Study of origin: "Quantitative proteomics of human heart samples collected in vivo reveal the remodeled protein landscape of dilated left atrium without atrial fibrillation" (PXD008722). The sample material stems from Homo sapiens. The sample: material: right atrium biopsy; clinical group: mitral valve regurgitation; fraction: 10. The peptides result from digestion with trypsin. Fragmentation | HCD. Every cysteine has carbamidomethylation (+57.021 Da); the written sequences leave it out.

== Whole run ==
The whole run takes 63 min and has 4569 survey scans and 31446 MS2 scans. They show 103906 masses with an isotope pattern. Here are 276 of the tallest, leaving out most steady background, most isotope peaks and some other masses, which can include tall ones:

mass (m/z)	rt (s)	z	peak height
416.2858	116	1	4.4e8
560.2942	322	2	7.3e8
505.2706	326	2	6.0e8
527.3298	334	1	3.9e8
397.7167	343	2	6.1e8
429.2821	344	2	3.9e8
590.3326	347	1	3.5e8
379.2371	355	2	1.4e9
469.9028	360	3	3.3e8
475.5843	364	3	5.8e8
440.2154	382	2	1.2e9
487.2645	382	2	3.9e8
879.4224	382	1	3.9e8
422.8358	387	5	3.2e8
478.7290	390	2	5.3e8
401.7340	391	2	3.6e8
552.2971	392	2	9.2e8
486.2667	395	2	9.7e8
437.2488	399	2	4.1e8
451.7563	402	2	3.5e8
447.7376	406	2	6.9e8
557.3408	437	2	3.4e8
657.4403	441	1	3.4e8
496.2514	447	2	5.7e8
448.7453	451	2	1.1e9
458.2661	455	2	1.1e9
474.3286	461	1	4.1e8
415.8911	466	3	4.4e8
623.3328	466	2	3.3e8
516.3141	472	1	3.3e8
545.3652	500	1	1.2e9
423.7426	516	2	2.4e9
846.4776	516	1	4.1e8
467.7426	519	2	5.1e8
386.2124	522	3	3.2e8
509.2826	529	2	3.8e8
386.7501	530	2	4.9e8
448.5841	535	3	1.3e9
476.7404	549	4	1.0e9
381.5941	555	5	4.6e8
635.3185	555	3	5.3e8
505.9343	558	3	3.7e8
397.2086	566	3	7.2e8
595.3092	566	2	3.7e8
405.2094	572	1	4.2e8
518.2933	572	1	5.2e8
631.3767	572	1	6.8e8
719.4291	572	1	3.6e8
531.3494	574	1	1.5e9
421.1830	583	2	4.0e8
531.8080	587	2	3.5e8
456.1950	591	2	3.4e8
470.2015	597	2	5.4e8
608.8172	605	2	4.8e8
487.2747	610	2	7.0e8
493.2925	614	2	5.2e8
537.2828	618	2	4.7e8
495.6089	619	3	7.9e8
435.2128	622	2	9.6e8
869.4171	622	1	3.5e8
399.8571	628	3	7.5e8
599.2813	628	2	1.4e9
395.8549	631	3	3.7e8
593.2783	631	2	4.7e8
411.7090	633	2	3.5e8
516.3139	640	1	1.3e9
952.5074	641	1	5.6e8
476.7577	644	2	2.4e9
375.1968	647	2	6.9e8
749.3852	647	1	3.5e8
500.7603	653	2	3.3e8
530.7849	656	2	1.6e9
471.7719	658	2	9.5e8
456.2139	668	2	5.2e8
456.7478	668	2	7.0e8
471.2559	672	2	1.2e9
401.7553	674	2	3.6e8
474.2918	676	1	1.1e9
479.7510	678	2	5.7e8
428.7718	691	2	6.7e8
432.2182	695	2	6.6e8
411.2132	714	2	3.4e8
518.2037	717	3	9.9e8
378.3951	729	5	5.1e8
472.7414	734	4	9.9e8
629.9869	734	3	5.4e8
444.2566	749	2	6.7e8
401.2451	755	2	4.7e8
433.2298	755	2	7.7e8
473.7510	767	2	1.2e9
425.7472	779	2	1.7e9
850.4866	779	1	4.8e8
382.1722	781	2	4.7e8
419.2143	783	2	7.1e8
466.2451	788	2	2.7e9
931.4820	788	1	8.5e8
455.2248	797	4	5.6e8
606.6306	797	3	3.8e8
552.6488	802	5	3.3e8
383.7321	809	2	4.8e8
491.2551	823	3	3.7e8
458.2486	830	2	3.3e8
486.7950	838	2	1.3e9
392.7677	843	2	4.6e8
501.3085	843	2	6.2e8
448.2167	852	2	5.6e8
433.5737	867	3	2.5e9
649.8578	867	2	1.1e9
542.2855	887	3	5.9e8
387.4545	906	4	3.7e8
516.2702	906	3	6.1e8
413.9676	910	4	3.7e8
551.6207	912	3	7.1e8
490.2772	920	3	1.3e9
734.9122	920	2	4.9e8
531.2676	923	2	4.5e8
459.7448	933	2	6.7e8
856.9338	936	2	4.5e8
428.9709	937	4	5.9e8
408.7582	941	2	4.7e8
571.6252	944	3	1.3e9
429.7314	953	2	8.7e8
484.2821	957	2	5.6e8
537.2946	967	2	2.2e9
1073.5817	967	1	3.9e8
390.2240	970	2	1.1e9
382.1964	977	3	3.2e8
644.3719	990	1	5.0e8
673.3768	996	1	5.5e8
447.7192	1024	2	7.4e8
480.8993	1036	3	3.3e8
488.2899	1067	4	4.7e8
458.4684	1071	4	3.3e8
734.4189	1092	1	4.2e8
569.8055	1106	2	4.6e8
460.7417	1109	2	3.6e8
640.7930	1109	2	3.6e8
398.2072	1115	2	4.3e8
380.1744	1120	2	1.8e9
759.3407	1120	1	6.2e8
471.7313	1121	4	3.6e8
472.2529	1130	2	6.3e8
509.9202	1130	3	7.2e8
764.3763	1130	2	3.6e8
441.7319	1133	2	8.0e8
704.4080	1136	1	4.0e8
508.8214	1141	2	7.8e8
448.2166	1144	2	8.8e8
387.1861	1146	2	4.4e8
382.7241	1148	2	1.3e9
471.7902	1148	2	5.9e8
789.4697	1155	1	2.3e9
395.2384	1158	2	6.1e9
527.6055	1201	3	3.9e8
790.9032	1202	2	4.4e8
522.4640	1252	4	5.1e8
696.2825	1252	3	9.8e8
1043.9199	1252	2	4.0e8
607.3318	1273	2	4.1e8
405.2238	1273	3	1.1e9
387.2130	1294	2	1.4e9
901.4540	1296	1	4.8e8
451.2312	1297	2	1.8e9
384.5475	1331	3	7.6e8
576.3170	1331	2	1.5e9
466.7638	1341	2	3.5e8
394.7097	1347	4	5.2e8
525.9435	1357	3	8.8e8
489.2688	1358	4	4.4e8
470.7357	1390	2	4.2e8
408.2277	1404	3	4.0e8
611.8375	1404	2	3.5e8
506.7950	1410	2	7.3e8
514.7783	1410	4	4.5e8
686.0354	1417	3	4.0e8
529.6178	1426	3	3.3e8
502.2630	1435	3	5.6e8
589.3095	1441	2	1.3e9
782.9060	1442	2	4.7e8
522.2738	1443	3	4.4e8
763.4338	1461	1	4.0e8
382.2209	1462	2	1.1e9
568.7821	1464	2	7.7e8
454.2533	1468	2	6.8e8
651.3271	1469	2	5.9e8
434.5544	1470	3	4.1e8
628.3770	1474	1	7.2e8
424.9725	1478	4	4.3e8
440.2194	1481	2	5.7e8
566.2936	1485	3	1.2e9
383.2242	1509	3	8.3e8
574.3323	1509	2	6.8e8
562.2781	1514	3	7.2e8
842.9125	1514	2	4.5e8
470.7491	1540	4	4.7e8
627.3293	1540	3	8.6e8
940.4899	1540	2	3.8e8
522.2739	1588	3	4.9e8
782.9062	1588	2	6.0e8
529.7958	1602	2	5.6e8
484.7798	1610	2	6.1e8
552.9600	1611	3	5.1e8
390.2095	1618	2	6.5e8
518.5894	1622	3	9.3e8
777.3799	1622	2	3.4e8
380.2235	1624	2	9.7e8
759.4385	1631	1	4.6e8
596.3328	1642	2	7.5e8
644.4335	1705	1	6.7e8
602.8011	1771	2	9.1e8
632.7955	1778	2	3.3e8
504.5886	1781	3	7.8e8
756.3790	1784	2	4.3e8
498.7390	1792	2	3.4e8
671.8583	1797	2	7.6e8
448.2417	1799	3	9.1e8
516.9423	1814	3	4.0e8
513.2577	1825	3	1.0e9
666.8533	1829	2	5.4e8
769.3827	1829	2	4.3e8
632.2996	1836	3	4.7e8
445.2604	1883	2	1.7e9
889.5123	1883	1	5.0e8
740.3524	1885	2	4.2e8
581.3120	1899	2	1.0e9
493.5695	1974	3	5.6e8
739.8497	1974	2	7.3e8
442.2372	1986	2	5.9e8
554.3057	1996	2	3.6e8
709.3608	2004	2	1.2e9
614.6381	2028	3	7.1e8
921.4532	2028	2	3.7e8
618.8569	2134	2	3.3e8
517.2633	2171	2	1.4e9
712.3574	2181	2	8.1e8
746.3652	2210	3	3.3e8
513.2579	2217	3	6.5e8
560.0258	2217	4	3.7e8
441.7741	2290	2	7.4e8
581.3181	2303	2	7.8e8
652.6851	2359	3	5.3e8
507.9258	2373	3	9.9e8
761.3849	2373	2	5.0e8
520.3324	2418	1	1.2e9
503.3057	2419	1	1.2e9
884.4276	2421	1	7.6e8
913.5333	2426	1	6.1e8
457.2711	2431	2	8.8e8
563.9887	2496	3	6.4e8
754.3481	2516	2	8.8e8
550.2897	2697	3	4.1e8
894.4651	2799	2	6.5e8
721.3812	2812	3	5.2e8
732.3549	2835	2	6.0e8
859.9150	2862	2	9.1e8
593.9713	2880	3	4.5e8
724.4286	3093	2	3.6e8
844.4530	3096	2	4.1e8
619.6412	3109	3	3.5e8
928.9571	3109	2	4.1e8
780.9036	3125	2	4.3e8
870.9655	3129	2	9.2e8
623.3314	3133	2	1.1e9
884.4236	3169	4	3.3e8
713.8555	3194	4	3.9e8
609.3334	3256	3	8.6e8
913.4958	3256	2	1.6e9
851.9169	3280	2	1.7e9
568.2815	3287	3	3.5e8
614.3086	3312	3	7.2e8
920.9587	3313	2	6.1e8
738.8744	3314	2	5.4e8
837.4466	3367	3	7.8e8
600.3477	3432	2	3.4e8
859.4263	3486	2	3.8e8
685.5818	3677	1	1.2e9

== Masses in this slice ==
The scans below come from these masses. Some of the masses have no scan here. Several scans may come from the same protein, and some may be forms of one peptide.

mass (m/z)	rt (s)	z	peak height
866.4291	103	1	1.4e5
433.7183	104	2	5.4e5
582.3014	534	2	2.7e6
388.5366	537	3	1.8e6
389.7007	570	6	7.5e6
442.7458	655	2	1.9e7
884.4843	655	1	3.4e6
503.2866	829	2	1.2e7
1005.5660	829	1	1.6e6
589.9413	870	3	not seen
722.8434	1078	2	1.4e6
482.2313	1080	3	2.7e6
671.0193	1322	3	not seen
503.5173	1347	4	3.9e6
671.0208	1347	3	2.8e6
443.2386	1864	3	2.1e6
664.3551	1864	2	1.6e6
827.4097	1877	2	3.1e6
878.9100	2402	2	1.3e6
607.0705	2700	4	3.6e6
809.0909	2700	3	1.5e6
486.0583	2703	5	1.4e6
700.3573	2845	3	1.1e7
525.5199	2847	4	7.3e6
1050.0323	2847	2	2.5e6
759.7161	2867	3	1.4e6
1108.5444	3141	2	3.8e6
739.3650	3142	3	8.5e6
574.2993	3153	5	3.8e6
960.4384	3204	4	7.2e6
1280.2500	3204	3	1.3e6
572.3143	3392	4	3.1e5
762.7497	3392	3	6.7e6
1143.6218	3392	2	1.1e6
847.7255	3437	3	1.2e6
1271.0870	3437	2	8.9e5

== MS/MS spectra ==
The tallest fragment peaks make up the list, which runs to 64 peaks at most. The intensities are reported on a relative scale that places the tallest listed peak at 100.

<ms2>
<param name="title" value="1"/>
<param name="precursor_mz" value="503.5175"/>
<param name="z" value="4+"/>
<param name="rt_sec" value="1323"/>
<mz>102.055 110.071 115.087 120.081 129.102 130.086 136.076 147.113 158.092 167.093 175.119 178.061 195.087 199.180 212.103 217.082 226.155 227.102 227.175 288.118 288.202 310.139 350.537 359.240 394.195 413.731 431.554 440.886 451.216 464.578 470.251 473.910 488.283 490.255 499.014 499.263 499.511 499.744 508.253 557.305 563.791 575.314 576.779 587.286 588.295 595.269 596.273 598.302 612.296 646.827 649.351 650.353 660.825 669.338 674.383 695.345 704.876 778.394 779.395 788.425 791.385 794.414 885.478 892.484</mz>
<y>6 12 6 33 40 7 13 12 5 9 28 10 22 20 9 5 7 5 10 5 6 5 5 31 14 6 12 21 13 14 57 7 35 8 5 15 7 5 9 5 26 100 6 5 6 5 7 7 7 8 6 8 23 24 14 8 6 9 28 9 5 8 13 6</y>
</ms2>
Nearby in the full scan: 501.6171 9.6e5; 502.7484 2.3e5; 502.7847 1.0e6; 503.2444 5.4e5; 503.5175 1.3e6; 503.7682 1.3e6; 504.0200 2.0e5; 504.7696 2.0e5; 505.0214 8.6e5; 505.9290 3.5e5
Plausible peptides: {"FPDRRDNPKPNVSEALR": "confident"}
From: Alpha-ketoglutarate dehydrogenase component 4 (KGD4, P82909)
Marked peaks: {"102.055": "immonium E", "120.081": "immonium F", "158.092": "y1-NH3", "175.119": "y1", "212.103": "int. NP", "217.082": "int. SE", "226.155": "int. PK", "288.118": "int. SEA", "288.202": "y2", "359.240": "y3", "394.195": "b6^2", "413.731": "y14^4", "451.216": "b7^2", "488.283": "y4", "499.014": "parent-H2O^4", "499.744": "b8^2", "557.305": "y5-H2O", "563.791": "b9^2", "575.314": "y5", "660.825": "b11-NH3^2", "669.338": "b11^2", "674.383": "y6", "788.425": "y7", "885.478": "y8"}

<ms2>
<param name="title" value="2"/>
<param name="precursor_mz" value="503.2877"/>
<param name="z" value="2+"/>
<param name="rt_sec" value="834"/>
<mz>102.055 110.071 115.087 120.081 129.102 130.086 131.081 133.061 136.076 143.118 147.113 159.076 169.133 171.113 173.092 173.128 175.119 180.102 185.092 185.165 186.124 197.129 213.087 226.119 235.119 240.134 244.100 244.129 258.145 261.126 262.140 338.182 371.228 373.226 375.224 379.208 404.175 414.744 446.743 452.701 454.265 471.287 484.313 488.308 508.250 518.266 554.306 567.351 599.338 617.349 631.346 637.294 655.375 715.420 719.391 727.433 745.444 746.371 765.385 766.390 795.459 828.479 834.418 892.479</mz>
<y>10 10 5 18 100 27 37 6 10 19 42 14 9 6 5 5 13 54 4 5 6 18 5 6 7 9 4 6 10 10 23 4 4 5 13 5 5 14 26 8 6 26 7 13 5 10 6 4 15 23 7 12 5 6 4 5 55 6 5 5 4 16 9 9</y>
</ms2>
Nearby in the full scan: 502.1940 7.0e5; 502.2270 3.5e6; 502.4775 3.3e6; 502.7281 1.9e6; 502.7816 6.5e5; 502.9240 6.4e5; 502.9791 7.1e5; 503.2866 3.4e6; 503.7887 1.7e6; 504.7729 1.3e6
Plausible peptides: {"LM(+15.99)KEILDK": "confident"}
From: Heat shock protein HSP 90-beta (HSP90AB1, P08238) (or a close relative)
Marked peaks: {"102.055": "immonium E", "129.102": "y1-H2O", "130.086": "y1-NH3", "147.113": "y1", "197.129": "b2-CH4SO", "244.129": "y2-H2O", "261.126": "b2", "262.140": "y2", "371.228": "int. KEI", "373.226": "y6^2", "375.224": "y3", "414.744": "y7-CH4SO^2", "446.743": "y7^2", "454.265": "b4-CH4SO", "471.287": "parent-CH4SO^2", "484.313": "int. KEIL", "488.308": "y4", "518.266": "b4", "567.351": "b5-CH4SO", "599.338": "y5-H2O", "617.349": "y5", "631.346": "b5", "727.433": "y6-H2O", "745.444": "y6", "795.459": "b7-CH4SO", "828.479": "y7-CH4SO", "892.479": "y7"}
Further peaks fit a co-eluting peptide: SAETEKEM(+15.99)ATM(+15.99)KEEFGR [z=4] - b2 159.076, y1 175.119, y3 379.208, y4 508.250, y5 637.294, y6 765.385

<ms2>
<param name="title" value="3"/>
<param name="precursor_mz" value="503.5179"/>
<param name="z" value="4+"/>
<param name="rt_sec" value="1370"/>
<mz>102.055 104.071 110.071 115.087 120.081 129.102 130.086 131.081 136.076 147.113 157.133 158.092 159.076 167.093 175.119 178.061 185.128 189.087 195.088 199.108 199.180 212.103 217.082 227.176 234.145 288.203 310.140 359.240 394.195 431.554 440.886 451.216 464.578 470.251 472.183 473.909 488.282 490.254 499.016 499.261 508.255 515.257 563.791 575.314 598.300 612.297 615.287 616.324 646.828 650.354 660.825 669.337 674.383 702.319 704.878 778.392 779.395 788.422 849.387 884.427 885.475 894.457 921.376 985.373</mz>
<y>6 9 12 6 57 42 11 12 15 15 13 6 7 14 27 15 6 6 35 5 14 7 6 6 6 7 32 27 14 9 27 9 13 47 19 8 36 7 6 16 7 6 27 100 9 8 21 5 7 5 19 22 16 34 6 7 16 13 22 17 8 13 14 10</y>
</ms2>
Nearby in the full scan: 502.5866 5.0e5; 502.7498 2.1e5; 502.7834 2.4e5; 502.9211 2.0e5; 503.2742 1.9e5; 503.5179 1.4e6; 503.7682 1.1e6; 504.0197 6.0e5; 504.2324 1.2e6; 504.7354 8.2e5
The same precursor as scan 1. Shared peaks include scan 1's y1, y2, y3, y4, y5, y6, y7 and y8.
Plausible peptides: {"FPDRRDNPKPNVSEALR": "confident"}
From: Alpha-ketoglutarate dehydrogenase component 4 (KGD4, P82909)
Marked peaks: {"102.055": "immonium E", "120.081": "immonium F", "158.092": "y1-NH3", "175.119": "y1", "288.203": "y2", "359.240": "y3", "394.195": "b6^2", "451.216": "b7^2", "488.282": "y4", "499.016": "parent-H2O^4", "563.791": "b9^2", "575.314": "y5", "660.825": "b11-NH3^2", "669.337": "b11^2", "674.383": "y6", "788.422": "y7", "885.475": "y8"}

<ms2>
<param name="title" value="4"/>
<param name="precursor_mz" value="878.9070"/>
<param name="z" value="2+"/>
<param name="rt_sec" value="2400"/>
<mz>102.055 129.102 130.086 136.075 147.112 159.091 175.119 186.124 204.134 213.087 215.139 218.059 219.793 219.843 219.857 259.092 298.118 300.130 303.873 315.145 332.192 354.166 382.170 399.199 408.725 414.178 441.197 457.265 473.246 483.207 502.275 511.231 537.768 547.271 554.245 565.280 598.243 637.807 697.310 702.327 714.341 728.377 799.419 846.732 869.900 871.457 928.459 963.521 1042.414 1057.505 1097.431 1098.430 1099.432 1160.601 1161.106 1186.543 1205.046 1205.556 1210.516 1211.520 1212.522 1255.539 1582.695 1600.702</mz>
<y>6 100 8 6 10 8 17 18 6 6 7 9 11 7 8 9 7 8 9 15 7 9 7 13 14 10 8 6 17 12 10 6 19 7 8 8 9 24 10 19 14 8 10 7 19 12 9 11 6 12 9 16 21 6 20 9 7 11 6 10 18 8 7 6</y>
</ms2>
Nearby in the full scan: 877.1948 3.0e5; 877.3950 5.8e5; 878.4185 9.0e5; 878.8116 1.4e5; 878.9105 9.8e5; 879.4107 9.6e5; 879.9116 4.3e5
Plausible peptides: {"(-17.03)-QLEEAEEEASRAQAGR": "confident"}
From: Myosin-14 (MYH14, Q7Z406)
Marked peaks: {"102.055": "immonium E", "175.119": "y1", "354.166": "b3", "408.725": "y8^2", "473.246": "y9^2", "483.207": "b4", "502.275": "y5", "537.768": "y10^2", "554.245": "b5", "637.807": "y12^2", "702.327": "y13^2", "728.377": "y7-NH3", "799.419": "y8-NH3", "869.900": "parent-H2O^2", "928.459": "y9-NH3", "1057.505": "y10-NH3", "1099.432": "b10", "1186.543": "y11-NH3", "1255.539": "b11", "1582.695": "b15"}

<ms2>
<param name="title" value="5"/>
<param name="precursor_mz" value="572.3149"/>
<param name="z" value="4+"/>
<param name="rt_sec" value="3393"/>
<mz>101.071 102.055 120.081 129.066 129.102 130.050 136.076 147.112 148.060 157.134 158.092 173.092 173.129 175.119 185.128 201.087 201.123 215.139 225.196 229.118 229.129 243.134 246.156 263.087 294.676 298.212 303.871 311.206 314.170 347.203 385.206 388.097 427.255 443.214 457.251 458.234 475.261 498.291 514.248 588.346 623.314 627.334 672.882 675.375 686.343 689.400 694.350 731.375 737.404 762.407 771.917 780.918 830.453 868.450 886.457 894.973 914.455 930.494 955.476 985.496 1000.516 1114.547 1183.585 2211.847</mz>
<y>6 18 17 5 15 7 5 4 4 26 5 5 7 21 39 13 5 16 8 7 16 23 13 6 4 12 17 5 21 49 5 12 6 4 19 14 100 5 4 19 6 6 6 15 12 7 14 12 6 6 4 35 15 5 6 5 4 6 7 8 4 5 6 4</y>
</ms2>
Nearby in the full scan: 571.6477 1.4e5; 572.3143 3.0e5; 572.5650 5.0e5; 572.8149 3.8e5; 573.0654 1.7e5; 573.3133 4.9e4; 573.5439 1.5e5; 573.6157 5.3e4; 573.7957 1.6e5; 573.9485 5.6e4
Plausible peptides: {"LALEAEVSELRAELSSLQTAR": "confident"}
From: Myosin-14 (MYH14, Q7Z406)
Marked peaks: {"101.071": "immonium Q", "102.055": "immonium E", "157.134": "a2", "158.092": "y1-NH3", "173.092": "int. TA", "173.129": "int. LS-CO", "175.119": "y1", "185.128": "b2", "201.087": "int. EA", "201.123": "int. LS", "215.139": "int. LE-CO", "229.118": "int. EV", "229.129": "y2-NH3", "243.134": "int. LE", "246.156": "y2", "294.676": "y5^2", "298.212": "b3", "314.170": "int. ALE", "347.203": "y3", "385.206": "int. ALEA", "427.255": "b4", "443.214": "int. LEAE", "457.251": "y4-H2O", "458.234": "y4-NH3", "475.261": "y4", "498.291": "b5", "588.346": "y5", "627.334": "b6", "672.882": "y12^2", "675.375": "y6", "737.404": "y13^2", "762.407": "y7", "771.917": "y14-H2O^2", "780.918": "y14^2", "830.453": "y15^2", "886.457": "y16-NH3^2", "894.973": "y16^2", "930.494": "y17^2"}

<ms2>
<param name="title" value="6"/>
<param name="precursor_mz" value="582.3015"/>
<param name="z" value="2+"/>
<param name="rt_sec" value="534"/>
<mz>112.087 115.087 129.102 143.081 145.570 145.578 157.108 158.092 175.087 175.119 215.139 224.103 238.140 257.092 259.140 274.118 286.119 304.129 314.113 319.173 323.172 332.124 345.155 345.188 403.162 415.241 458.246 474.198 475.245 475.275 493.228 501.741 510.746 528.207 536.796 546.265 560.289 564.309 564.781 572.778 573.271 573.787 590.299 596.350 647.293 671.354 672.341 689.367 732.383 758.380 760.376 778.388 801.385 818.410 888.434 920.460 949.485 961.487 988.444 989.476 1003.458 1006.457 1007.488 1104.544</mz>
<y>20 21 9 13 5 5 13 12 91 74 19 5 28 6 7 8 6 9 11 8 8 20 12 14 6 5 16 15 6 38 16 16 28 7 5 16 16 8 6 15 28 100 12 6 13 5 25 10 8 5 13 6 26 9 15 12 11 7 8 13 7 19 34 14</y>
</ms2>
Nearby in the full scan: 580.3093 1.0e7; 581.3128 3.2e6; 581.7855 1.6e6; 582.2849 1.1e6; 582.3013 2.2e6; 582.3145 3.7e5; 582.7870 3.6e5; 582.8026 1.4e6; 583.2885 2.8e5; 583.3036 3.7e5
Plausible peptides: {"RSAATCLQTR": "confident"}
From: [Pyruvate dehydrogenase [acetyl-transferring]]-phosphatase 1, mitochondrial (PDP1, Q9P0J1)
Marked peaks: {"112.087": "immonium R-NH3", "157.108": "y1-H2O", "158.092": "y1-NH3", "175.119": "y1", "259.140": "y2-NH3", "573.787": "parent-NH3^2", "647.293": "b6", "732.383": "a7", "760.376": "b7", "778.388": "y6", "888.434": "b8", "920.460": "y8", "961.487": "a9", "989.476": "b9", "1007.488": "y9"}

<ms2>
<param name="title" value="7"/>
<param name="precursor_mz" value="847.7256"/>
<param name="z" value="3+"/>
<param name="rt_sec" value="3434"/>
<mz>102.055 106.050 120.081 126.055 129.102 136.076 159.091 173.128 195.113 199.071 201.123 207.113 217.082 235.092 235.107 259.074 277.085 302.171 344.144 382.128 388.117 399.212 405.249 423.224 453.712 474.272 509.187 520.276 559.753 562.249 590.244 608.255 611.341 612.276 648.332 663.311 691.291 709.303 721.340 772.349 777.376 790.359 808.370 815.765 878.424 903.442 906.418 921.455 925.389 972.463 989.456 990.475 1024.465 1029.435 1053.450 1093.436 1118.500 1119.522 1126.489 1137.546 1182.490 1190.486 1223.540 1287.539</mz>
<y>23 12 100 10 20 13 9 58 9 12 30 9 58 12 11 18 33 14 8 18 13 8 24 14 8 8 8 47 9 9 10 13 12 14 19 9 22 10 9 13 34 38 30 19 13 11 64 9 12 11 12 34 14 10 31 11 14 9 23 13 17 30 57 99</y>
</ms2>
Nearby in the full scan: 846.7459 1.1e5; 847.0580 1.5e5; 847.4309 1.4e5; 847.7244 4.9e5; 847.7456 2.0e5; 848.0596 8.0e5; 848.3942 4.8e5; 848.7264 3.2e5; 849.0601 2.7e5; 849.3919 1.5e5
Plausible peptides: {"SLTYDEVISFVPPPLDQEEM(+15.99)ES": "confident"}
From: Mitogen-activated protein kinase 14 (MAPK14, Q16539)
Marked peaks: {"102.055": "immonium E", "106.050": "y1", "120.081": "immonium F", "136.076": "immonium Y", "173.128": "a2", "195.113": "int. PP", "201.123": "b2", "207.113": "int. SF-CO", "217.082": "y2-H2O", "235.092": "y2", "235.107": "int. SF", "259.074": "int. EM(+15.99)-H2O", "277.085": "int. EM(+15.99)", "302.171": "b3", "344.144": "int. DEV", "382.128": "y3", "405.249": "int. PPPL", "423.224": "int. PPLD", "509.187": "int. TYDE", "520.276": "int. PPPLD", "562.249": "b5-H2O", "648.332": "int. PPPLDQ", "691.291": "b6-H2O", "709.303": "b6", "790.359": "b7-H2O", "808.370": "b7", "903.442": "b8-H2O", "921.455": "b8", "990.475": "b9-H2O", "1029.435": "y9-CH4SO", "1093.436": "y9", "1126.489": "y10-CH4SO", "1137.546": "b10-H2O", "1190.486": "y10", "1223.540": "y11-CH4SO", "1287.539": "y11"}

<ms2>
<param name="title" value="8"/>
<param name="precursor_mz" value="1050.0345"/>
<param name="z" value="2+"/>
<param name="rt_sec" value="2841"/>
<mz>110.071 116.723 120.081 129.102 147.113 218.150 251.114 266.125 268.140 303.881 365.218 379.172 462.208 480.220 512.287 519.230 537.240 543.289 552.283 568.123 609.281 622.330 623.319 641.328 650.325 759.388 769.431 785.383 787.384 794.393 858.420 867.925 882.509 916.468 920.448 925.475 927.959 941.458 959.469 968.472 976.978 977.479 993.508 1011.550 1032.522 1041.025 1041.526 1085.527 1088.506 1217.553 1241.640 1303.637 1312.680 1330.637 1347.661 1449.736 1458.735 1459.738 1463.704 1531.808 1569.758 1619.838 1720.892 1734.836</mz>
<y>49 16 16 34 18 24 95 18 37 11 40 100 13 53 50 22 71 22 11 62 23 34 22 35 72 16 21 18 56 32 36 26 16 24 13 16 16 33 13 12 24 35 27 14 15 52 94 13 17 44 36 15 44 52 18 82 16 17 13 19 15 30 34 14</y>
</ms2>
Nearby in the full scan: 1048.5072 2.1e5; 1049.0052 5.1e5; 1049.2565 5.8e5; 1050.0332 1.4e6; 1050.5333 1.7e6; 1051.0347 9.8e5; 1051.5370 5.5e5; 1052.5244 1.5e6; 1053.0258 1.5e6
Plausible peptides: {"(+42.01)-AHQTGIHATEELKEFFAK": "confident"}
From: Twinfilin-2 (TWF2, Q6IBS0)
Marked peaks: {"110.071": "immonium H", "120.081": "immonium F", "129.102": "y1-H2O", "147.113": "y1", "218.150": "y2", "251.114": "b2", "266.125": "int. HQ", "365.218": "y3", "379.172": "b3", "462.208": "b4-H2O", "480.220": "b4", "512.287": "y4", "519.230": "b5-H2O", "537.240": "b5", "552.283": "int. KEFF", "609.281": "b11^2", "622.330": "a6", "623.319": "y5-H2O", "641.328": "y5", "650.325": "b6", "759.388": "a7", "769.431": "y6", "785.383": "b14-H2O^2", "787.384": "b7", "794.393": "b14^2", "858.420": "b8", "867.925": "b15^2", "882.509": "y7", "916.468": "y16-NH3^2", "941.458": "b16^2", "959.469": "b9", "968.472": "b17-NH3^2", "976.978": "b17^2", "977.479": "b17^2 M+1", "993.508": "y17^2", "1011.550": "y8", "1041.025": "parent-H2O^2", "1041.526": "parent-NH3^2", "1088.506": "b10", "1217.553": "b11", "1241.640": "y10", "1312.680": "y11", "1330.637": "b12", "1449.736": "y12", "1458.735": "b13", "1459.738": "b13 M+1", "1569.758": "b14-H2O", "1619.838": "y14", "1720.892": "y15", "1734.836": "b15"}

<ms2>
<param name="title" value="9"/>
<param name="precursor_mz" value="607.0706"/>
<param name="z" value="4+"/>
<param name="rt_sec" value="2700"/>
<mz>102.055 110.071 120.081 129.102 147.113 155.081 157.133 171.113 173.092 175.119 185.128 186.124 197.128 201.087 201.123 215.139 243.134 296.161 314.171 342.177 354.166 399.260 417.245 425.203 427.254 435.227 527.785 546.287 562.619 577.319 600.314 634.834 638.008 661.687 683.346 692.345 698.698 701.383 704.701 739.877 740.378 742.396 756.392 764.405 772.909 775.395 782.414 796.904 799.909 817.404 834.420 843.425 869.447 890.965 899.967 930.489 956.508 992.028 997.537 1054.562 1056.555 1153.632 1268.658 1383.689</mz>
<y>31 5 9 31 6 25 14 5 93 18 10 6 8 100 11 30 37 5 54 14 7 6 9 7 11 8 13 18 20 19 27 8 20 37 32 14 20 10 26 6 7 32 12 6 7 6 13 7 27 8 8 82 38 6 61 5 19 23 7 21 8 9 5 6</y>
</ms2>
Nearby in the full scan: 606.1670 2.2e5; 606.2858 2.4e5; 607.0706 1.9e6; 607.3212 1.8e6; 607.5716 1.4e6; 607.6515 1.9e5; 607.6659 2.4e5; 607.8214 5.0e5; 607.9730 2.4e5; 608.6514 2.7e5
Plausible peptides: {"AELEALLSSKDDVGKSVHELER": "confident"}
From: Myosin-14 (MYH14, Q7Z406)
Marked peaks: {"102.055": "immonium E", "110.071": "immonium H", "157.133": "int. AL-CO", "173.092": "a2", "175.119": "y1", "185.128": "int. AL", "186.124": "int. GK", "201.087": "b2", "201.123": "int. LS", "215.139": "int. EL-CO", "243.134": "int. EL", "296.161": "b3-H2O", "314.171": "b3", "342.177": "y5^2", "417.245": "y3", "425.203": "b4-H2O", "427.254": "int. LEAL", "435.227": "y7^2", "527.785": "y9^2", "546.287": "y4", "562.619": "y15^3", "577.319": "y10^2", "600.314": "y16^3", "634.834": "y11^2", "638.008": "y17^3", "661.687": "y18^3", "683.346": "y5", "692.345": "y12^2", "704.701": "y19^3", "742.396": "y20^3", "756.392": "y13^2", "764.405": "y6-H2O", "782.414": "y6", "799.909": "y14^2", "834.420": "y15-H2O^2", "843.425": "y15^2", "869.447": "y7", "890.965": "y16-H2O^2", "899.967": "y16^2", "956.508": "y17^2", "992.028": "y18^2", "997.537": "y8", "1054.562": "y9", "1056.555": "y19^2", "1153.632": "y10", "1268.658": "y11", "1383.689": "y12"}

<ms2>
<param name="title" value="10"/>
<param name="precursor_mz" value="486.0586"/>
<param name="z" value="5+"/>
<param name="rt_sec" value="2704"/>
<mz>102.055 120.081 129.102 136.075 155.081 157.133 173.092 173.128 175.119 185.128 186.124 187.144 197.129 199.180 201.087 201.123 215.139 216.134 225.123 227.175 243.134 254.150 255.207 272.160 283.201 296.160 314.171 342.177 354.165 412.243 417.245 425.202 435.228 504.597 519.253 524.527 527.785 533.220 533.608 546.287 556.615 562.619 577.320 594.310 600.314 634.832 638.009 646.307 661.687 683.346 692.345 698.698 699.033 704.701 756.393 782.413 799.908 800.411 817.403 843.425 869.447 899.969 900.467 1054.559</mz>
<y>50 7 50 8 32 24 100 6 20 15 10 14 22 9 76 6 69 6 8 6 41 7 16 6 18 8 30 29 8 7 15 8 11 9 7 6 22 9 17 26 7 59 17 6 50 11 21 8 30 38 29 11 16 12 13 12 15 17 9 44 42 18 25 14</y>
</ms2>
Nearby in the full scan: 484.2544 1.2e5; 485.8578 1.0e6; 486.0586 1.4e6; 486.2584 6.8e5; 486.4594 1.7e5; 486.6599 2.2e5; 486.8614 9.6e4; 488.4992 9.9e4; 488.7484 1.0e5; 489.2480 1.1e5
Plausible peptides: {"AELEALLSSKDDVGKSVHELER isolated at M+1": "confident"}
From: Myosin-14 (MYH14, Q7Z406)
Marked peaks: {"102.055": "immonium E", "157.133": "int. AL-CO", "173.092": "a2", "173.128": "int. LS-CO", "175.119": "y1", "185.128": "int. AL", "186.124": "int. GK", "199.180": "int. LL-CO", "201.087": "b2", "201.123": "int. LS", "215.139": "int. EL-CO", "216.134": "int. SK", "225.123": "int. EL-H2O", "227.175": "int. LL", "243.134": "int. EL", "296.160": "b3-H2O", "314.171": "b3", "342.177": "y5^2", "417.245": "y3", "425.202": "b4-H2O", "435.228": "y7^2", "504.597": "y13^3", "527.785": "y9^2", "533.608": "y14^3", "546.287": "y4", "562.619": "y15^3", "577.320": "y10^2", "600.314": "y16^3", "634.832": "y11^2", "638.009": "y17^3", "661.687": "y18^3", "683.346": "y5", "692.345": "y12^2", "704.701": "y19^3", "756.393": "y13^2", "782.413": "y6", "799.908": "y14^2", "800.411": "y14^2 M+1", "843.425": "y15^2", "869.447": "y7", "899.969": "y16^2", "900.467": "y16^2 M+1", "1054.559": "y9"}

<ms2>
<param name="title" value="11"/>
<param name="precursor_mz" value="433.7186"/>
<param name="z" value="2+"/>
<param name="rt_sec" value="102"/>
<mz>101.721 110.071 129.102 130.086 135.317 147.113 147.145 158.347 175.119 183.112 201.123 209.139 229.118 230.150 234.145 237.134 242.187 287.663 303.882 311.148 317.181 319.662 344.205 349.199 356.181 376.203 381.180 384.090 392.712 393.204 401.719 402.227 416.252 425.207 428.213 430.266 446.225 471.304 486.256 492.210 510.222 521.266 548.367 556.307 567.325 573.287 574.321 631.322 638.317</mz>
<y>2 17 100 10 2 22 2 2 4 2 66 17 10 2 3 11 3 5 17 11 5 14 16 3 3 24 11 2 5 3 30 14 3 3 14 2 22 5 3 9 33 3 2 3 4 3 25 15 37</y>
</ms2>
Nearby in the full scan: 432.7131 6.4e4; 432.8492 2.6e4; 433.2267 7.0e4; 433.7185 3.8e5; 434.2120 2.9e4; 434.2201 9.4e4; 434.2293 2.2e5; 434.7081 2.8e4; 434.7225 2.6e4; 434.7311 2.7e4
Plausible peptides: {"DLKESM(+15.99)K": "confident"}
From: Probable polypeptide N-acetylgalactosaminyltransferase 8 (GALNT8, Q9NY28) (or a close relative)
Marked peaks: {"129.102": "y1-H2O", "130.086": "y1-NH3", "147.113": "y1", "201.123": "a2", "229.118": "b2", "230.150": "y2-CH4SO", "242.187": "int. LK", "287.663": "y5-CH4SO^2", "311.148": "y5-NH3^2", "317.181": "y3-CH4SO", "319.662": "y5^2", "344.205": "y6-CH4SO^2", "376.203": "y6^2", "381.180": "y3", "401.719": "parent-CH4SO^2", "425.207": "parent-NH3^2", "446.225": "y4-CH4SO", "486.256": "b4", "492.210": "y4-H2O", "510.222": "y4", "573.287": "b5", "574.321": "y5-CH4SO", "638.317": "y5"}

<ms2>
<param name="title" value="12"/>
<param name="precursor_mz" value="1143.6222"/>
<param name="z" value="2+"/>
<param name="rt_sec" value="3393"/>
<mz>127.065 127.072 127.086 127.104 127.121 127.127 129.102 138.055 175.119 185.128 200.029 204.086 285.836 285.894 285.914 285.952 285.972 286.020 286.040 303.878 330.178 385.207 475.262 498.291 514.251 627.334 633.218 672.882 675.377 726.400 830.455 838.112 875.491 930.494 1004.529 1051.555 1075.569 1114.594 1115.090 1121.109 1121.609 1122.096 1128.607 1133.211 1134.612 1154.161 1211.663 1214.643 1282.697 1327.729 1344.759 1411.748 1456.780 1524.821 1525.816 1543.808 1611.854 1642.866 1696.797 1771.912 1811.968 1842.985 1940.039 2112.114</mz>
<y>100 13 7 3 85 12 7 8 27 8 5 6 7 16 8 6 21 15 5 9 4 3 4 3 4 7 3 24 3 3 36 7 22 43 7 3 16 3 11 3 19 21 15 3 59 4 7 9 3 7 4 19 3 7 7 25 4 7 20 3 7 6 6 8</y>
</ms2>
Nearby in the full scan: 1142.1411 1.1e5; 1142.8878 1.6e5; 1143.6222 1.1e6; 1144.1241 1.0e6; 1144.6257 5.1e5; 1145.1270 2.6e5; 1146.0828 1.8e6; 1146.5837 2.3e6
The same neutral mass as scan 5, at another charge and at about the same time. Shared peaks include that scan's b5, b6, y1, y4, y6, y12^2, y15^2 and y17^2.
Plausible peptides: {"LALEAEVSELRAELSSLQTAR": "confident"}
From: Myosin-14 (MYH14, Q7Z406)
Marked peaks: {"175.119": "y1", "185.128": "b2", "330.178": "y3-NH3", "385.207": "int. ALEA", "475.262": "y4", "498.291": "b5", "627.334": "b6", "672.882": "y12^2", "675.377": "y6", "726.400": "b7", "830.455": "y15^2", "875.491": "y8", "930.494": "y17^2", "1004.529": "y9", "1051.555": "y19^2", "1075.569": "y10", "1134.612": "parent-H2O^2", "1211.663": "b11", "1214.643": "y11-NH3", "1282.697": "b12", "1327.729": "y12-NH3", "1344.759": "y12", "1411.748": "b13", "1456.780": "y13-NH3", "1524.821": "b14", "1525.816": "b14 M+1", "1543.808": "y14-NH3", "1611.854": "b15", "1642.866": "y15-NH3", "1771.912": "y16-NH3", "1811.968": "b17", "1940.039": "b18", "2112.114": "b20"}

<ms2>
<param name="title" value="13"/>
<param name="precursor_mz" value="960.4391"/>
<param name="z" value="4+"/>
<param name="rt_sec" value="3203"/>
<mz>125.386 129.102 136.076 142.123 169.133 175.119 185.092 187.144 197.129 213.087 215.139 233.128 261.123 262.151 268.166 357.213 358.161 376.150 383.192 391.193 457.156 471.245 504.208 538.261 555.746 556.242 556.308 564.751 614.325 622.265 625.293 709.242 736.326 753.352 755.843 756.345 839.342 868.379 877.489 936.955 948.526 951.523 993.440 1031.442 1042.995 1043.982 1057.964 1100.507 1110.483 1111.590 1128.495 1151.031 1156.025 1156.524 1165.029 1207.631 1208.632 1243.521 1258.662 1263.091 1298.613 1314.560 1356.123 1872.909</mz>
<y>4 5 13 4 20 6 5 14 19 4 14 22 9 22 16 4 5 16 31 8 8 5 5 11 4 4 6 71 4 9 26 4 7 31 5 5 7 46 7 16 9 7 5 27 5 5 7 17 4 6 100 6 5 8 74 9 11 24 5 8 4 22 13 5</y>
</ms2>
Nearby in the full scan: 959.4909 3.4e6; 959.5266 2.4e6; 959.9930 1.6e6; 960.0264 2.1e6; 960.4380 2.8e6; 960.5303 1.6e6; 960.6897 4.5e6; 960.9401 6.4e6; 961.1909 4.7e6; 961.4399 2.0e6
Plausible peptides: {"ITAAQALAHAYFAQYHDPDDEPVADPYDQSFESR": "confident"}
From: Mitogen-activated protein kinase 14 (MAPK14, Q16539)
Marked peaks: {"136.076": "immonium Y", "175.119": "y1", "185.092": "int. DP-CO", "187.144": "a2", "197.129": "b2-H2O", "213.087": "int. DP", "215.139": "b2", "261.123": "y4-NH3^2", "262.151": "y2", "268.166": "b3-H2O", "357.213": "b4", "376.150": "int. DPY", "383.192": "int. PVAD", "391.193": "y3", "457.156": "int. PDDE", "504.208": "int. PYDQ", "538.261": "y4", "555.746": "y9-H2O^2", "556.242": "y9-NH3^2", "556.308": "b6", "564.751": "y9^2", "622.265": "y10^2", "625.293": "y5", "736.326": "y6-NH3", "753.352": "y6", "755.843": "y13^2", "756.345": "y13^2 M+1", "868.379": "y7", "877.489": "b9", "936.955": "b17^2", "948.526": "b10", "1031.442": "y8", "1042.995": "b19^2", "1100.507": "b20^2", "1110.483": "y9-H2O", "1111.590": "b11", "1128.495": "y9", "1156.025": "b21-H2O^2", "1156.524": "b21-NH3^2", "1165.029": "b21^2", "1243.521": "y10", "1258.662": "b12", "1263.091": "b23^2", "1298.613": "b24^2", "1314.560": "y11", "1356.123": "b25^2", "1872.909": "b17"}

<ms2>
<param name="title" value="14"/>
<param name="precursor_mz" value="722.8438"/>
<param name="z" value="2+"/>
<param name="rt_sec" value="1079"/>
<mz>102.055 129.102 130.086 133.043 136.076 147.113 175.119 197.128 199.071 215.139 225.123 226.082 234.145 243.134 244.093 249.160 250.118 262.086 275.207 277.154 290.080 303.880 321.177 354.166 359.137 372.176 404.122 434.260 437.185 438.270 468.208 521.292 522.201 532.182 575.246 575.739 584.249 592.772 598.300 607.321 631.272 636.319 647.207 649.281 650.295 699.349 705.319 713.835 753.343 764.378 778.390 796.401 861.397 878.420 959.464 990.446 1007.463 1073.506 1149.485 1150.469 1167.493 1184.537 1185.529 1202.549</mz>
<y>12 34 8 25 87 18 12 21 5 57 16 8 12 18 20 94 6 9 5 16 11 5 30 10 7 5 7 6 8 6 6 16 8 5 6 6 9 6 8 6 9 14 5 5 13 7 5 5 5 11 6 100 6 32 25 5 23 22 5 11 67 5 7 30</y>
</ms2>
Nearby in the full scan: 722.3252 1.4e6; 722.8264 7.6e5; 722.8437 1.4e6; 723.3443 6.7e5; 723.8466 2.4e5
Plausible peptides: {"EIENYPTCYKK": "confident"}
From: Gamma-soluble NSF attachment protein (NAPG, Q99747)
Marked peaks: {"102.055": "a1", "129.102": "y1-H2O", "130.086": "y1-NH3", "133.043": "immonium C(cam)", "136.076": "immonium Y", "147.113": "y1", "215.139": "a2", "225.123": "b2-H2O", "226.082": "int. EN-H2O", "243.134": "b2", "244.093": "int. EN", "262.086": "int. TC", "275.207": "y2", "354.166": "b3-H2O", "359.137": "int. PTC", "372.176": "b3", "438.270": "y3", "468.208": "b4-H2O", "522.201": "int. YPTC", "592.772": "y9-H2O^2", "598.300": "y4", "631.272": "b5-H2O", "649.281": "b5", "650.295": "int. PTCYK", "699.349": "y5", "713.835": "parent-H2O^2", "778.390": "y6-H2O", "796.401": "y6", "959.464": "y7", "1073.506": "y8", "1184.537": "y9-H2O", "1185.529": "y9-NH3", "1202.549": "y9"}
Further peaks fit a co-eluting peptide: YICENQDSISSK [z=2] - y2 234.145, b2 277.154, y3 321.177, y4 434.260, b3 437.185, y5 521.292, y6 636.319, y7 764.378, y8 878.420, y9 1007.463, y10 1167.493

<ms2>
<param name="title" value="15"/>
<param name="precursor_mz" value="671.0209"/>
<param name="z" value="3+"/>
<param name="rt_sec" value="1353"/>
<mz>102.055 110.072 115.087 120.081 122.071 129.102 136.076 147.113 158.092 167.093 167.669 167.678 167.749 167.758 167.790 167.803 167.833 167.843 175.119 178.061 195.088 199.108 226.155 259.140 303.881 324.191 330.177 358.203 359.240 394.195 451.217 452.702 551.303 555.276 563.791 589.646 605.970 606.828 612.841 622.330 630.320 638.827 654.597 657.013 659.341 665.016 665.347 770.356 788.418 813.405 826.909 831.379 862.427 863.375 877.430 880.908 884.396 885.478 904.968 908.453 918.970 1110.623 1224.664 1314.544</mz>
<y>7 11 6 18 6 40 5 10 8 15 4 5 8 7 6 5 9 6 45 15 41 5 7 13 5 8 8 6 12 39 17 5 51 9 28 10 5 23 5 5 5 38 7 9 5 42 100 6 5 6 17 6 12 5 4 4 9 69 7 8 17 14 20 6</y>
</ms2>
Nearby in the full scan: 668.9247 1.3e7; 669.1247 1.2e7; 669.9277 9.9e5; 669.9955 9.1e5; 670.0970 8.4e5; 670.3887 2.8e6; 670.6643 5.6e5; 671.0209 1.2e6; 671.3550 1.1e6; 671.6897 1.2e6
The same neutral mass as scan 1, in a different charge state and at about the same time. Recurring here: scan 1's b6^2, b7^2, b9^2, y1, y3, y7 and y8.
Plausible peptides: {"FPDRRDNPKPNVSEALR": "probable"}
From: Alpha-ketoglutarate dehydrogenase component 4 (KGD4, P82909)
Marked peaks: {"102.055": "immonium E", "120.081": "immonium F", "158.092": "y1-NH3", "175.119": "y1", "226.155": "int. PK", "359.240": "y3", "394.195": "b6^2", "451.217": "b7^2", "551.303": "y14^3", "555.276": "b9-NH3^2", "563.791": "b9^2", "589.646": "y15^3", "612.841": "y11^2", "665.016": "parent-H2O^3", "665.347": "parent-NH3^3", "770.356": "b6-NH3", "788.418": "y7", "826.909": "b14^2", "862.427": "b15^2", "884.396": "b7-NH3", "885.478": "y8", "918.970": "b16^2", "1110.623": "y10", "1224.664": "y11"}

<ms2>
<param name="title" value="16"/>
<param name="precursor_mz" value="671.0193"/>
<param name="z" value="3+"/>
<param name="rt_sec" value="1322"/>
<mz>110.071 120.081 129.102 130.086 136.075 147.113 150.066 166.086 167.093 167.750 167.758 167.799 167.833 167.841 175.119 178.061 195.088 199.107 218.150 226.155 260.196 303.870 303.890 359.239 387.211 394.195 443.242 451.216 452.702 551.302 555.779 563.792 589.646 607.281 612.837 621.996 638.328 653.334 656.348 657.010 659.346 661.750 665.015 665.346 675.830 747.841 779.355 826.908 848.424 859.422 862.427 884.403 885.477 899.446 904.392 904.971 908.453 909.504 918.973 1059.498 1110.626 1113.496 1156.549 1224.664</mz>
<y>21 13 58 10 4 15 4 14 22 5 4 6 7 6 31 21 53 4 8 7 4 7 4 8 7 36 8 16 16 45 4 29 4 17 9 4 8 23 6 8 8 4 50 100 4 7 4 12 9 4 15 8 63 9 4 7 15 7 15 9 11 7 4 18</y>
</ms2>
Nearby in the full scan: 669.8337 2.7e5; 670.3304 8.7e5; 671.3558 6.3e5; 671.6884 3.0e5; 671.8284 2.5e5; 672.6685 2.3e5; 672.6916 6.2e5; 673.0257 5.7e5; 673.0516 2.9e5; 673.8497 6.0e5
The same precursor as scan 15. Shared peaks include scan 15's y1, y3, y8, y10, y11, y11^2, y14^3 and y15^3.
Plausible peptides: {"FPDRRDNPKPNVSEALR": "probable"}
From: Alpha-ketoglutarate dehydrogenase component 4 (KGD4, P82909)
Marked peaks: {"120.081": "immonium F", "175.119": "y1", "226.155": "int. PK", "359.239": "y3", "394.195": "b6^2", "443.242": "y8^2", "451.216": "b7^2", "551.302": "y14^3", "563.792": "b9^2", "589.646": "y15^3", "612.837": "y11^2", "621.996": "y16^3", "665.015": "parent-H2O^3", "665.346": "parent-NH3^3", "826.908": "b14^2", "862.427": "b15^2", "884.403": "b7-NH3", "885.477": "y8", "918.973": "b16^2", "1110.626": "y10", "1224.664": "y11"}

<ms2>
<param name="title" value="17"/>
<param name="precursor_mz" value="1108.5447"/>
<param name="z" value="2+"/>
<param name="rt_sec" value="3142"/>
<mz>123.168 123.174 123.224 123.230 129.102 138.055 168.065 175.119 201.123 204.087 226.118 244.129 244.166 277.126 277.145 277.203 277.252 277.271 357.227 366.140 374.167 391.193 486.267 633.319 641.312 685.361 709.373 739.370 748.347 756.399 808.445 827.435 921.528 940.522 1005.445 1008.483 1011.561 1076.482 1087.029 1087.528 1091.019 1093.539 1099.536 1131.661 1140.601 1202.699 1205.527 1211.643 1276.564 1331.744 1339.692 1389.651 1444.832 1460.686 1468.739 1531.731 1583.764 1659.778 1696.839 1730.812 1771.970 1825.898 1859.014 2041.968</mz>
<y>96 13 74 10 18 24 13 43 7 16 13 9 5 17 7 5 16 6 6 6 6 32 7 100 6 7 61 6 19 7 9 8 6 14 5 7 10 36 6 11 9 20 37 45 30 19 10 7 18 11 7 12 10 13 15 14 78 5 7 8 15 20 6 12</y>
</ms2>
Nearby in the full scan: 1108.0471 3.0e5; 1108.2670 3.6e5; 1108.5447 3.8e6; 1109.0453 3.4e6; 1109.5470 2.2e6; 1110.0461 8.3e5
Plausible peptides: {"SLREAQAALAEAQEDLESER": "confident"}
From: Myosin-14 (MYH14, Q7Z406)
Marked peaks: {"175.119": "y1", "201.123": "b2", "357.227": "b3", "374.167": "y3-NH3", "391.193": "y3", "486.267": "b4", "633.319": "y5", "685.361": "b6", "739.370": "b7-NH3", "748.347": "y6", "756.399": "b7", "827.435": "b8", "940.522": "b9", "1005.445": "y8", "1008.483": "y18^2", "1011.561": "b10", "1076.482": "y9", "1099.536": "parent-H2O^2", "1140.601": "b11", "1205.527": "y10", "1211.643": "b12", "1276.564": "y11", "1339.692": "b13", "1389.651": "y12", "1460.686": "y13", "1468.739": "b14", "1531.731": "y14", "1583.764": "b15", "1659.778": "y15", "1696.839": "b16", "1730.812": "y16", "1825.898": "b17", "2041.968": "b19"}

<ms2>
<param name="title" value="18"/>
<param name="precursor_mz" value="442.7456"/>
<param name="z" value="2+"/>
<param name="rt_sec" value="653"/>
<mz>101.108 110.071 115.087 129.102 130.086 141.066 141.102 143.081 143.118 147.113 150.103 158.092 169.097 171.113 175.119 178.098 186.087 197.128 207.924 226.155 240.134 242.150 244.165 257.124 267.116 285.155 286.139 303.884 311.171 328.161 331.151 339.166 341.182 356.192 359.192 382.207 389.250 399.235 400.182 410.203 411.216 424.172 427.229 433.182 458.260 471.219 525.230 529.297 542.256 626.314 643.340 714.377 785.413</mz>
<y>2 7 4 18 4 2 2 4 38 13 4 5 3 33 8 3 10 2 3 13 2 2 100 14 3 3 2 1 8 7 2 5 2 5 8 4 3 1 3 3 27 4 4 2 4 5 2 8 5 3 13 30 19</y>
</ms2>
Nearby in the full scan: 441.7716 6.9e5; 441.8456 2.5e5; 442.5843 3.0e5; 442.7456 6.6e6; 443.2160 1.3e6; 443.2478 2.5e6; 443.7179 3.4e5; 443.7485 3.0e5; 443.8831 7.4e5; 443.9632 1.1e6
Plausible peptides: {"VAANAVDPK": "confident"}
From: Cdc42-interacting protein 4 (TRIP10, Q15642)
Marked peaks: {"101.108": "immonium K", "115.087": "int. AA-CO", "129.102": "y1-H2O", "130.086": "y1-NH3", "143.081": "int. AA", "143.118": "a2", "147.113": "y1", "158.092": "int. AN-CO", "171.113": "b2", "186.087": "int. AN", "226.155": "y2-H2O", "242.150": "b3", "244.165": "y2", "257.124": "int. AAN", "285.155": "int. NAV", "286.139": "int. AVD", "328.161": "int. AANA", "339.166": "b4-NH3", "341.182": "y3-H2O", "356.192": "b4", "359.192": "y3", "399.235": "a5", "400.182": "int. NAVD", "410.203": "b5-NH3", "427.229": "b5", "458.260": "y4", "529.297": "y5", "626.314": "y6-NH3", "643.340": "y6", "714.377": "y7", "785.413": "y8"}

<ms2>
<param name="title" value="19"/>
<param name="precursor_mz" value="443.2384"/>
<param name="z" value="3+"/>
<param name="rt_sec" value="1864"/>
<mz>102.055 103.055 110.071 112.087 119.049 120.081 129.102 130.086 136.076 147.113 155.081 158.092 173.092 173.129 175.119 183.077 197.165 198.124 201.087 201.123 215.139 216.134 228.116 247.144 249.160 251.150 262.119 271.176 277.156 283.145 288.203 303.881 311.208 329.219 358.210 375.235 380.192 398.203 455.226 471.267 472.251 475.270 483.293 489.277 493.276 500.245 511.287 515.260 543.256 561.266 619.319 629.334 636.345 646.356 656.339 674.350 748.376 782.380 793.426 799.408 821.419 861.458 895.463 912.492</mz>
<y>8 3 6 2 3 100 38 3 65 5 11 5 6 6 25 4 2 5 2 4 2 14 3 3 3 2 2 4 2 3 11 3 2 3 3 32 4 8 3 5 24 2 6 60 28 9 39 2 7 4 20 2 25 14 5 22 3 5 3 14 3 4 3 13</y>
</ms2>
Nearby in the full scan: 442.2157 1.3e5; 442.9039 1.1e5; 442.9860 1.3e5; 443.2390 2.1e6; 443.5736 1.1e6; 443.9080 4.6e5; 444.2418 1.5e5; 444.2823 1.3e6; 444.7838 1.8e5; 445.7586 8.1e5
Plausible peptides: {"EASKLYFNSLR": "confident"}
From: [Pyruvate dehydrogenase [acetyl-transferring]]-phosphatase 1, mitochondrial (PDP1, Q9P0J1)
Marked peaks: {"102.055": "a1", "112.087": "immonium R-NH3", "120.081": "immonium F", "136.076": "immonium Y", "158.092": "y1-NH3", "173.092": "a2", "173.129": "int. SL-CO", "175.119": "y1", "183.077": "b2-H2O", "198.124": "int. SK-H2O", "201.087": "b2", "201.123": "int. SL", "216.134": "int. SK", "249.160": "int. LY-CO", "262.119": "int. FN", "271.176": "y2-NH3", "277.156": "int. LY", "288.203": "y2", "311.208": "int. SKL-H2O", "329.219": "int. SKL", "358.210": "y3-NH3", "375.235": "y3", "398.203": "b4-H2O", "471.267": "y4-H2O", "472.251": "y4-NH3", "489.277": "y4", "511.287": "b5-H2O", "619.319": "y5-NH3", "636.345": "y5", "674.350": "b6-H2O", "782.380": "y6-NH3", "799.408": "y6", "821.419": "b7-H2O", "895.463": "y7-NH3", "912.492": "y7"}

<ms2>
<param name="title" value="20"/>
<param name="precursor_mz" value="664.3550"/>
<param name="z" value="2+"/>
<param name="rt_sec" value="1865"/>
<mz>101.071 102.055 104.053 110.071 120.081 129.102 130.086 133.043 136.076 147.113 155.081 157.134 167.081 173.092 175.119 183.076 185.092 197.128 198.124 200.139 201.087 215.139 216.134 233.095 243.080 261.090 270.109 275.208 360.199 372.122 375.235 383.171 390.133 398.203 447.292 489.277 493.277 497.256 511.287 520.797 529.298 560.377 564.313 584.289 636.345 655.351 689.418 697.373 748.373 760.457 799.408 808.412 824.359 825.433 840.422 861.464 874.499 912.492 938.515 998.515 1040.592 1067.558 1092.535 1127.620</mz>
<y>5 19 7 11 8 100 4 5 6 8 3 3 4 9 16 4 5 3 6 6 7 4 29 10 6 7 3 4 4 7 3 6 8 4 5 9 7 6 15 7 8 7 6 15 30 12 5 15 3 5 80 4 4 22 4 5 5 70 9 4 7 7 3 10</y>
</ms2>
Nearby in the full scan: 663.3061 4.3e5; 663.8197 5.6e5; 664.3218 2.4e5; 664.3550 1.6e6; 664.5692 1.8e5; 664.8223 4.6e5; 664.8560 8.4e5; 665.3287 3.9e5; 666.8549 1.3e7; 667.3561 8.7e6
Same neutral mass as scan 19, in a different charge state and at about the same time. Shared peaks include scan 19's b2, y1, y3, y4, y5, y6 and y7.
Plausible peptides: {"EASKLYFNSLR": "confident"}
From: [Pyruvate dehydrogenase [acetyl-transferring]]-phosphatase 1, mitochondrial (PDP1, Q9P0J1)
Marked peaks: {"102.055": "a1", "120.081": "immonium F", "136.076": "immonium Y", "173.092": "a2", "175.119": "y1", "183.076": "b2-H2O", "198.124": "int. SK-H2O", "201.087": "b2", "216.134": "int. SK", "270.109": "b3-H2O", "375.235": "y3", "398.203": "b4-H2O", "489.277": "y4", "511.287": "b5-H2O", "520.797": "y8^2", "529.298": "b5", "564.313": "y9^2", "636.345": "y5", "655.351": "parent-H2O^2", "799.408": "y6", "912.492": "y7", "1040.592": "y8", "1127.620": "y9"}

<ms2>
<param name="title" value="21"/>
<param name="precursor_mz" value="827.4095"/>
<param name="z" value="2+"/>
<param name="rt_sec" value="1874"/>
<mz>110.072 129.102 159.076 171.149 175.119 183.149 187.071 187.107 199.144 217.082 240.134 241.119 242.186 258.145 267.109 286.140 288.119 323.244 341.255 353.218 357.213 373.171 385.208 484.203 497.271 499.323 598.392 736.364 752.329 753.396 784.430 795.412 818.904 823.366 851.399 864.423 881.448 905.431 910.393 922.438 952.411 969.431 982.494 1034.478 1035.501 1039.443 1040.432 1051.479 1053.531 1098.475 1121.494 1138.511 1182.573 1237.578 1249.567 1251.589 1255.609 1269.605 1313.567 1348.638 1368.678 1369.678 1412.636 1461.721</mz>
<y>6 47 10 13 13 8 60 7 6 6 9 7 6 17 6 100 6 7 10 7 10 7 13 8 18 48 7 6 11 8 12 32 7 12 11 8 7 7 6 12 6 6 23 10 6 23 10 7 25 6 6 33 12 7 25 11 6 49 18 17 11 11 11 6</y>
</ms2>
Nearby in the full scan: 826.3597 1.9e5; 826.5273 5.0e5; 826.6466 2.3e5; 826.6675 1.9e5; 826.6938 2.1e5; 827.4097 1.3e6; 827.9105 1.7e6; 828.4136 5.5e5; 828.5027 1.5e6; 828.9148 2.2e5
Plausible peptides: {"KLVSQEEM(+15.99)EFIQ(+0.98)R": "likely"}
From: Alpha-ketoglutarate dehydrogenase component 4 (KGD4, P82909), if the peptide is right
Marked peaks: {"175.119": "y1", "242.186": "b2", "323.244": "b3-H2O", "341.255": "b3", "795.412": "parent-CH4SO^2", "818.904": "parent-NH3^2", "823.366": "y6-NH3", "905.431": "y7-CH4SO", "952.411": "y7-NH3", "969.431": "y7", "1034.478": "y8-CH4SO", "1098.475": "y8", "1237.578": "b10", "1249.567": "y10-CH4SO", "1313.567": "y10", "1348.638": "y11-CH4SO", "1412.636": "y11", "1461.721": "y12-CH4SO"}

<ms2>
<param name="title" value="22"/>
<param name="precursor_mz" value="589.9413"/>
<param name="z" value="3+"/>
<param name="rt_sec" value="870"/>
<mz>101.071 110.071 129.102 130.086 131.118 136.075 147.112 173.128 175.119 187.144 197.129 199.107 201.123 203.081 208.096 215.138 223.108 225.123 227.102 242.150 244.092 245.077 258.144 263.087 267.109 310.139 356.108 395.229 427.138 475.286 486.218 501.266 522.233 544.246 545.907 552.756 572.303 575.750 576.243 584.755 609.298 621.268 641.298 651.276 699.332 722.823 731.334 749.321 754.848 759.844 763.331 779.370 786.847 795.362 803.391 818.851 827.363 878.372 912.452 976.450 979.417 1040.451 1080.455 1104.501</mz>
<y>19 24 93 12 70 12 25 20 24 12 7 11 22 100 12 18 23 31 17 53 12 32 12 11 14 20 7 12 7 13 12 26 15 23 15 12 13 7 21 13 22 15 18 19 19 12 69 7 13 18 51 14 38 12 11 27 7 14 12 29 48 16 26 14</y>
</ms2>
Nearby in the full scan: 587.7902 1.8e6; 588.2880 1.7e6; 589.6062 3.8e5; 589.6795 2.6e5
Plausible peptides: no reliable match

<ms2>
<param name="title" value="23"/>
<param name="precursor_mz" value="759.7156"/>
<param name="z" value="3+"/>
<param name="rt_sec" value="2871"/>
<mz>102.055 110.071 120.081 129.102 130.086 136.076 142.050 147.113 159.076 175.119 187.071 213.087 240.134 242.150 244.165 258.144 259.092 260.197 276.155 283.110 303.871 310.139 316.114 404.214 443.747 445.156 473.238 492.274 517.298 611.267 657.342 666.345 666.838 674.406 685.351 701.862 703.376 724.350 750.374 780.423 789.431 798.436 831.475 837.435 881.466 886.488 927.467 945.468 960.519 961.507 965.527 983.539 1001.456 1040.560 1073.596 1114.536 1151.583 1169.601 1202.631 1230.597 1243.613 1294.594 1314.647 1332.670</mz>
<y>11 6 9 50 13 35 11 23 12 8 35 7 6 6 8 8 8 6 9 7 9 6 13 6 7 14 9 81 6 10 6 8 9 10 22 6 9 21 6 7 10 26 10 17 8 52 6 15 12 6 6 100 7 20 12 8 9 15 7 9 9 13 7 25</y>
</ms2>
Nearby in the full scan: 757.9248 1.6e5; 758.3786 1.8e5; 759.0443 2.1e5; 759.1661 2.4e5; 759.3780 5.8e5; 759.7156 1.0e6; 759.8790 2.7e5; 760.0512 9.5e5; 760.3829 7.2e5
Plausible peptides: {"GSKSPDLLM(+15.99)YQ(+0.98)GPPDTAEIIK": "confident"}
From: Alpha-ketoglutarate dehydrogenase component 4 (KGD4, P82909)
Marked peaks: {"102.055": "immonium E", "129.102": "y1-H2O", "130.086": "y1-NH3", "136.076": "immonium Y", "147.113": "y1", "159.076": "int. Q(+0.98)G-CO", "187.071": "int. Q(+0.98)G", "213.087": "int. PD", "260.197": "y2", "310.139": "int. PPD", "443.747": "y8^2", "473.238": "b9^2", "492.274": "y9^2", "611.267": "int. PPDTAE", "666.838": "y12^2", "674.406": "y6", "685.351": "b7", "780.423": "b8-H2O", "789.431": "y7", "798.436": "b8", "881.466": "b9-CH4SO", "886.488": "y8", "927.467": "b9-H2O", "945.468": "b9", "965.527": "y9-H2O", "983.539": "y9", "1040.560": "y10", "1151.583": "y11-H2O", "1169.601": "y11", "1230.597": "b12-CH4SO", "1294.594": "b12", "1314.647": "y12-H2O", "1332.670": "y12"}

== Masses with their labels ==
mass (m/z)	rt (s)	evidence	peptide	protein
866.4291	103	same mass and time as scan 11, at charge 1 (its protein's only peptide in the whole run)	DLKESM(+15.99)K	GALNT8 (or a close relative) (rests on one peptide)
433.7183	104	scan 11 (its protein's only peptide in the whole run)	DLKESM(+15.99)K	GALNT8 (or a close relative) (rests on one peptide)
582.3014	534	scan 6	RSAATCLQTR	PDP1
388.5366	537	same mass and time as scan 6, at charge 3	RSAATCLQTR	PDP1
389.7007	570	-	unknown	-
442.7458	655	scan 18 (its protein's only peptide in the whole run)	VAANAVDPK	TRIP10 (rests on one peptide)
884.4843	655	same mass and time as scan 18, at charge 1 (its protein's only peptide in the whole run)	VAANAVDPK	TRIP10 (rests on one peptide)
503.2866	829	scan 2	LM(+15.99)KEILDK	HSP90AB1 (or a close relative)
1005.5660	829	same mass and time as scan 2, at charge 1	LM(+15.99)KEILDK	HSP90AB1 (or a close relative)
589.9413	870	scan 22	unknown	-
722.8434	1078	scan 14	EIENYPTCYKK	NAPG
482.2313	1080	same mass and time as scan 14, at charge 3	EIENYPTCYKK	NAPG
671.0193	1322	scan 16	FPDRRDNPKPNVSEALR	KGD4
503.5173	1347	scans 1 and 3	FPDRRDNPKPNVSEALR	KGD4
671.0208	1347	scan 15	FPDRRDNPKPNVSEALR	KGD4
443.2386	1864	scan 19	EASKLYFNSLR	PDP1
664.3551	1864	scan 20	EASKLYFNSLR	PDP1
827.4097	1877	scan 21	KLVSQEEM(+15.99)EFIQ(+0.98)R (uncertain)	KGD4, if the peptide is right
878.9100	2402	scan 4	(-17.03)-QLEEAEEEASRAQAGR	MYH14
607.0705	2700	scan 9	AELEALLSSKDDVGKSVHELER	MYH14
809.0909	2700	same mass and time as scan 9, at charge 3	AELEALLSSKDDVGKSVHELER	MYH14
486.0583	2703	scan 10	AELEALLSSKDDVGKSVHELER isolated at M+1	MYH14
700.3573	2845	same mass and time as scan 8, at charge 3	(+42.01)-AHQTGIHATEELKEFFAK	TWF2
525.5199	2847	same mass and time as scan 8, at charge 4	(+42.01)-AHQTGIHATEELKEFFAK	TWF2
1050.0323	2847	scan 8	(+42.01)-AHQTGIHATEELKEFFAK	TWF2
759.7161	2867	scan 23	GSKSPDLLM(+15.99)YQ(+0.98)GPPDTAEIIK	KGD4
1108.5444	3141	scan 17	SLREAQAALAEAQEDLESER	MYH14
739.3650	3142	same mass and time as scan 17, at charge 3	SLREAQAALAEAQEDLESER	MYH14
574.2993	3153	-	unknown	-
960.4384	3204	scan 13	ITAAQALAHAYFAQYHDPDDEPVADPYDQSFESR	MAPK14
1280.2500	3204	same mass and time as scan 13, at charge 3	ITAAQALAHAYFAQYHDPDDEPVADPYDQSFESR	MAPK14
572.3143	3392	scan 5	LALEAEVSELRAELSSLQTAR	MYH14
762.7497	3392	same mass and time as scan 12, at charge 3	LALEAEVSELRAELSSLQTAR	MYH14
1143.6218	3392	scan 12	LALEAEVSELRAELSSLQTAR	MYH14
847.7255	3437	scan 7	SLTYDEVISFVPPPLDQEEM(+15.99)ES	MAPK14
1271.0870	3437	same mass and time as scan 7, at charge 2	SLTYDEVISFVPPPLDQEEM(+15.99)ES	MAPK14

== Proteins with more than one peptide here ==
- Scans 1, 3, 15, 16 and 23: 2 peptides of Alpha-ketoglutarate dehydrogenase component 4 (KGD4, P82909). These scans cover residues 25-41 and 58-78 of its 103 residues. Scan 21 may belong here too.
- Scans 4, 5, 9, 10, 12 and 17: 4 peptides of Myosin-14 (MYH14, Q7Z406). These scans cover residues 1129-1148, 1244-1264, 1528-1549 and 1902-1917 of its 1995 residues.
- Scans 6, 19 and 20: 2 peptides of [Pyruvate dehydrogenase [acetyl-transferring]]-phosphatase 1, mitochondrial (PDP1, Q9P0J1). These scans cover residues 127-136 and 203-213 of its 537 residues.
- Scans 7 and 13: 2 peptides of Mitogen-activated protein kinase 14 (MAPK14, Q16539). These scans cover residues 297-330 and 339-360 of its 360 residues.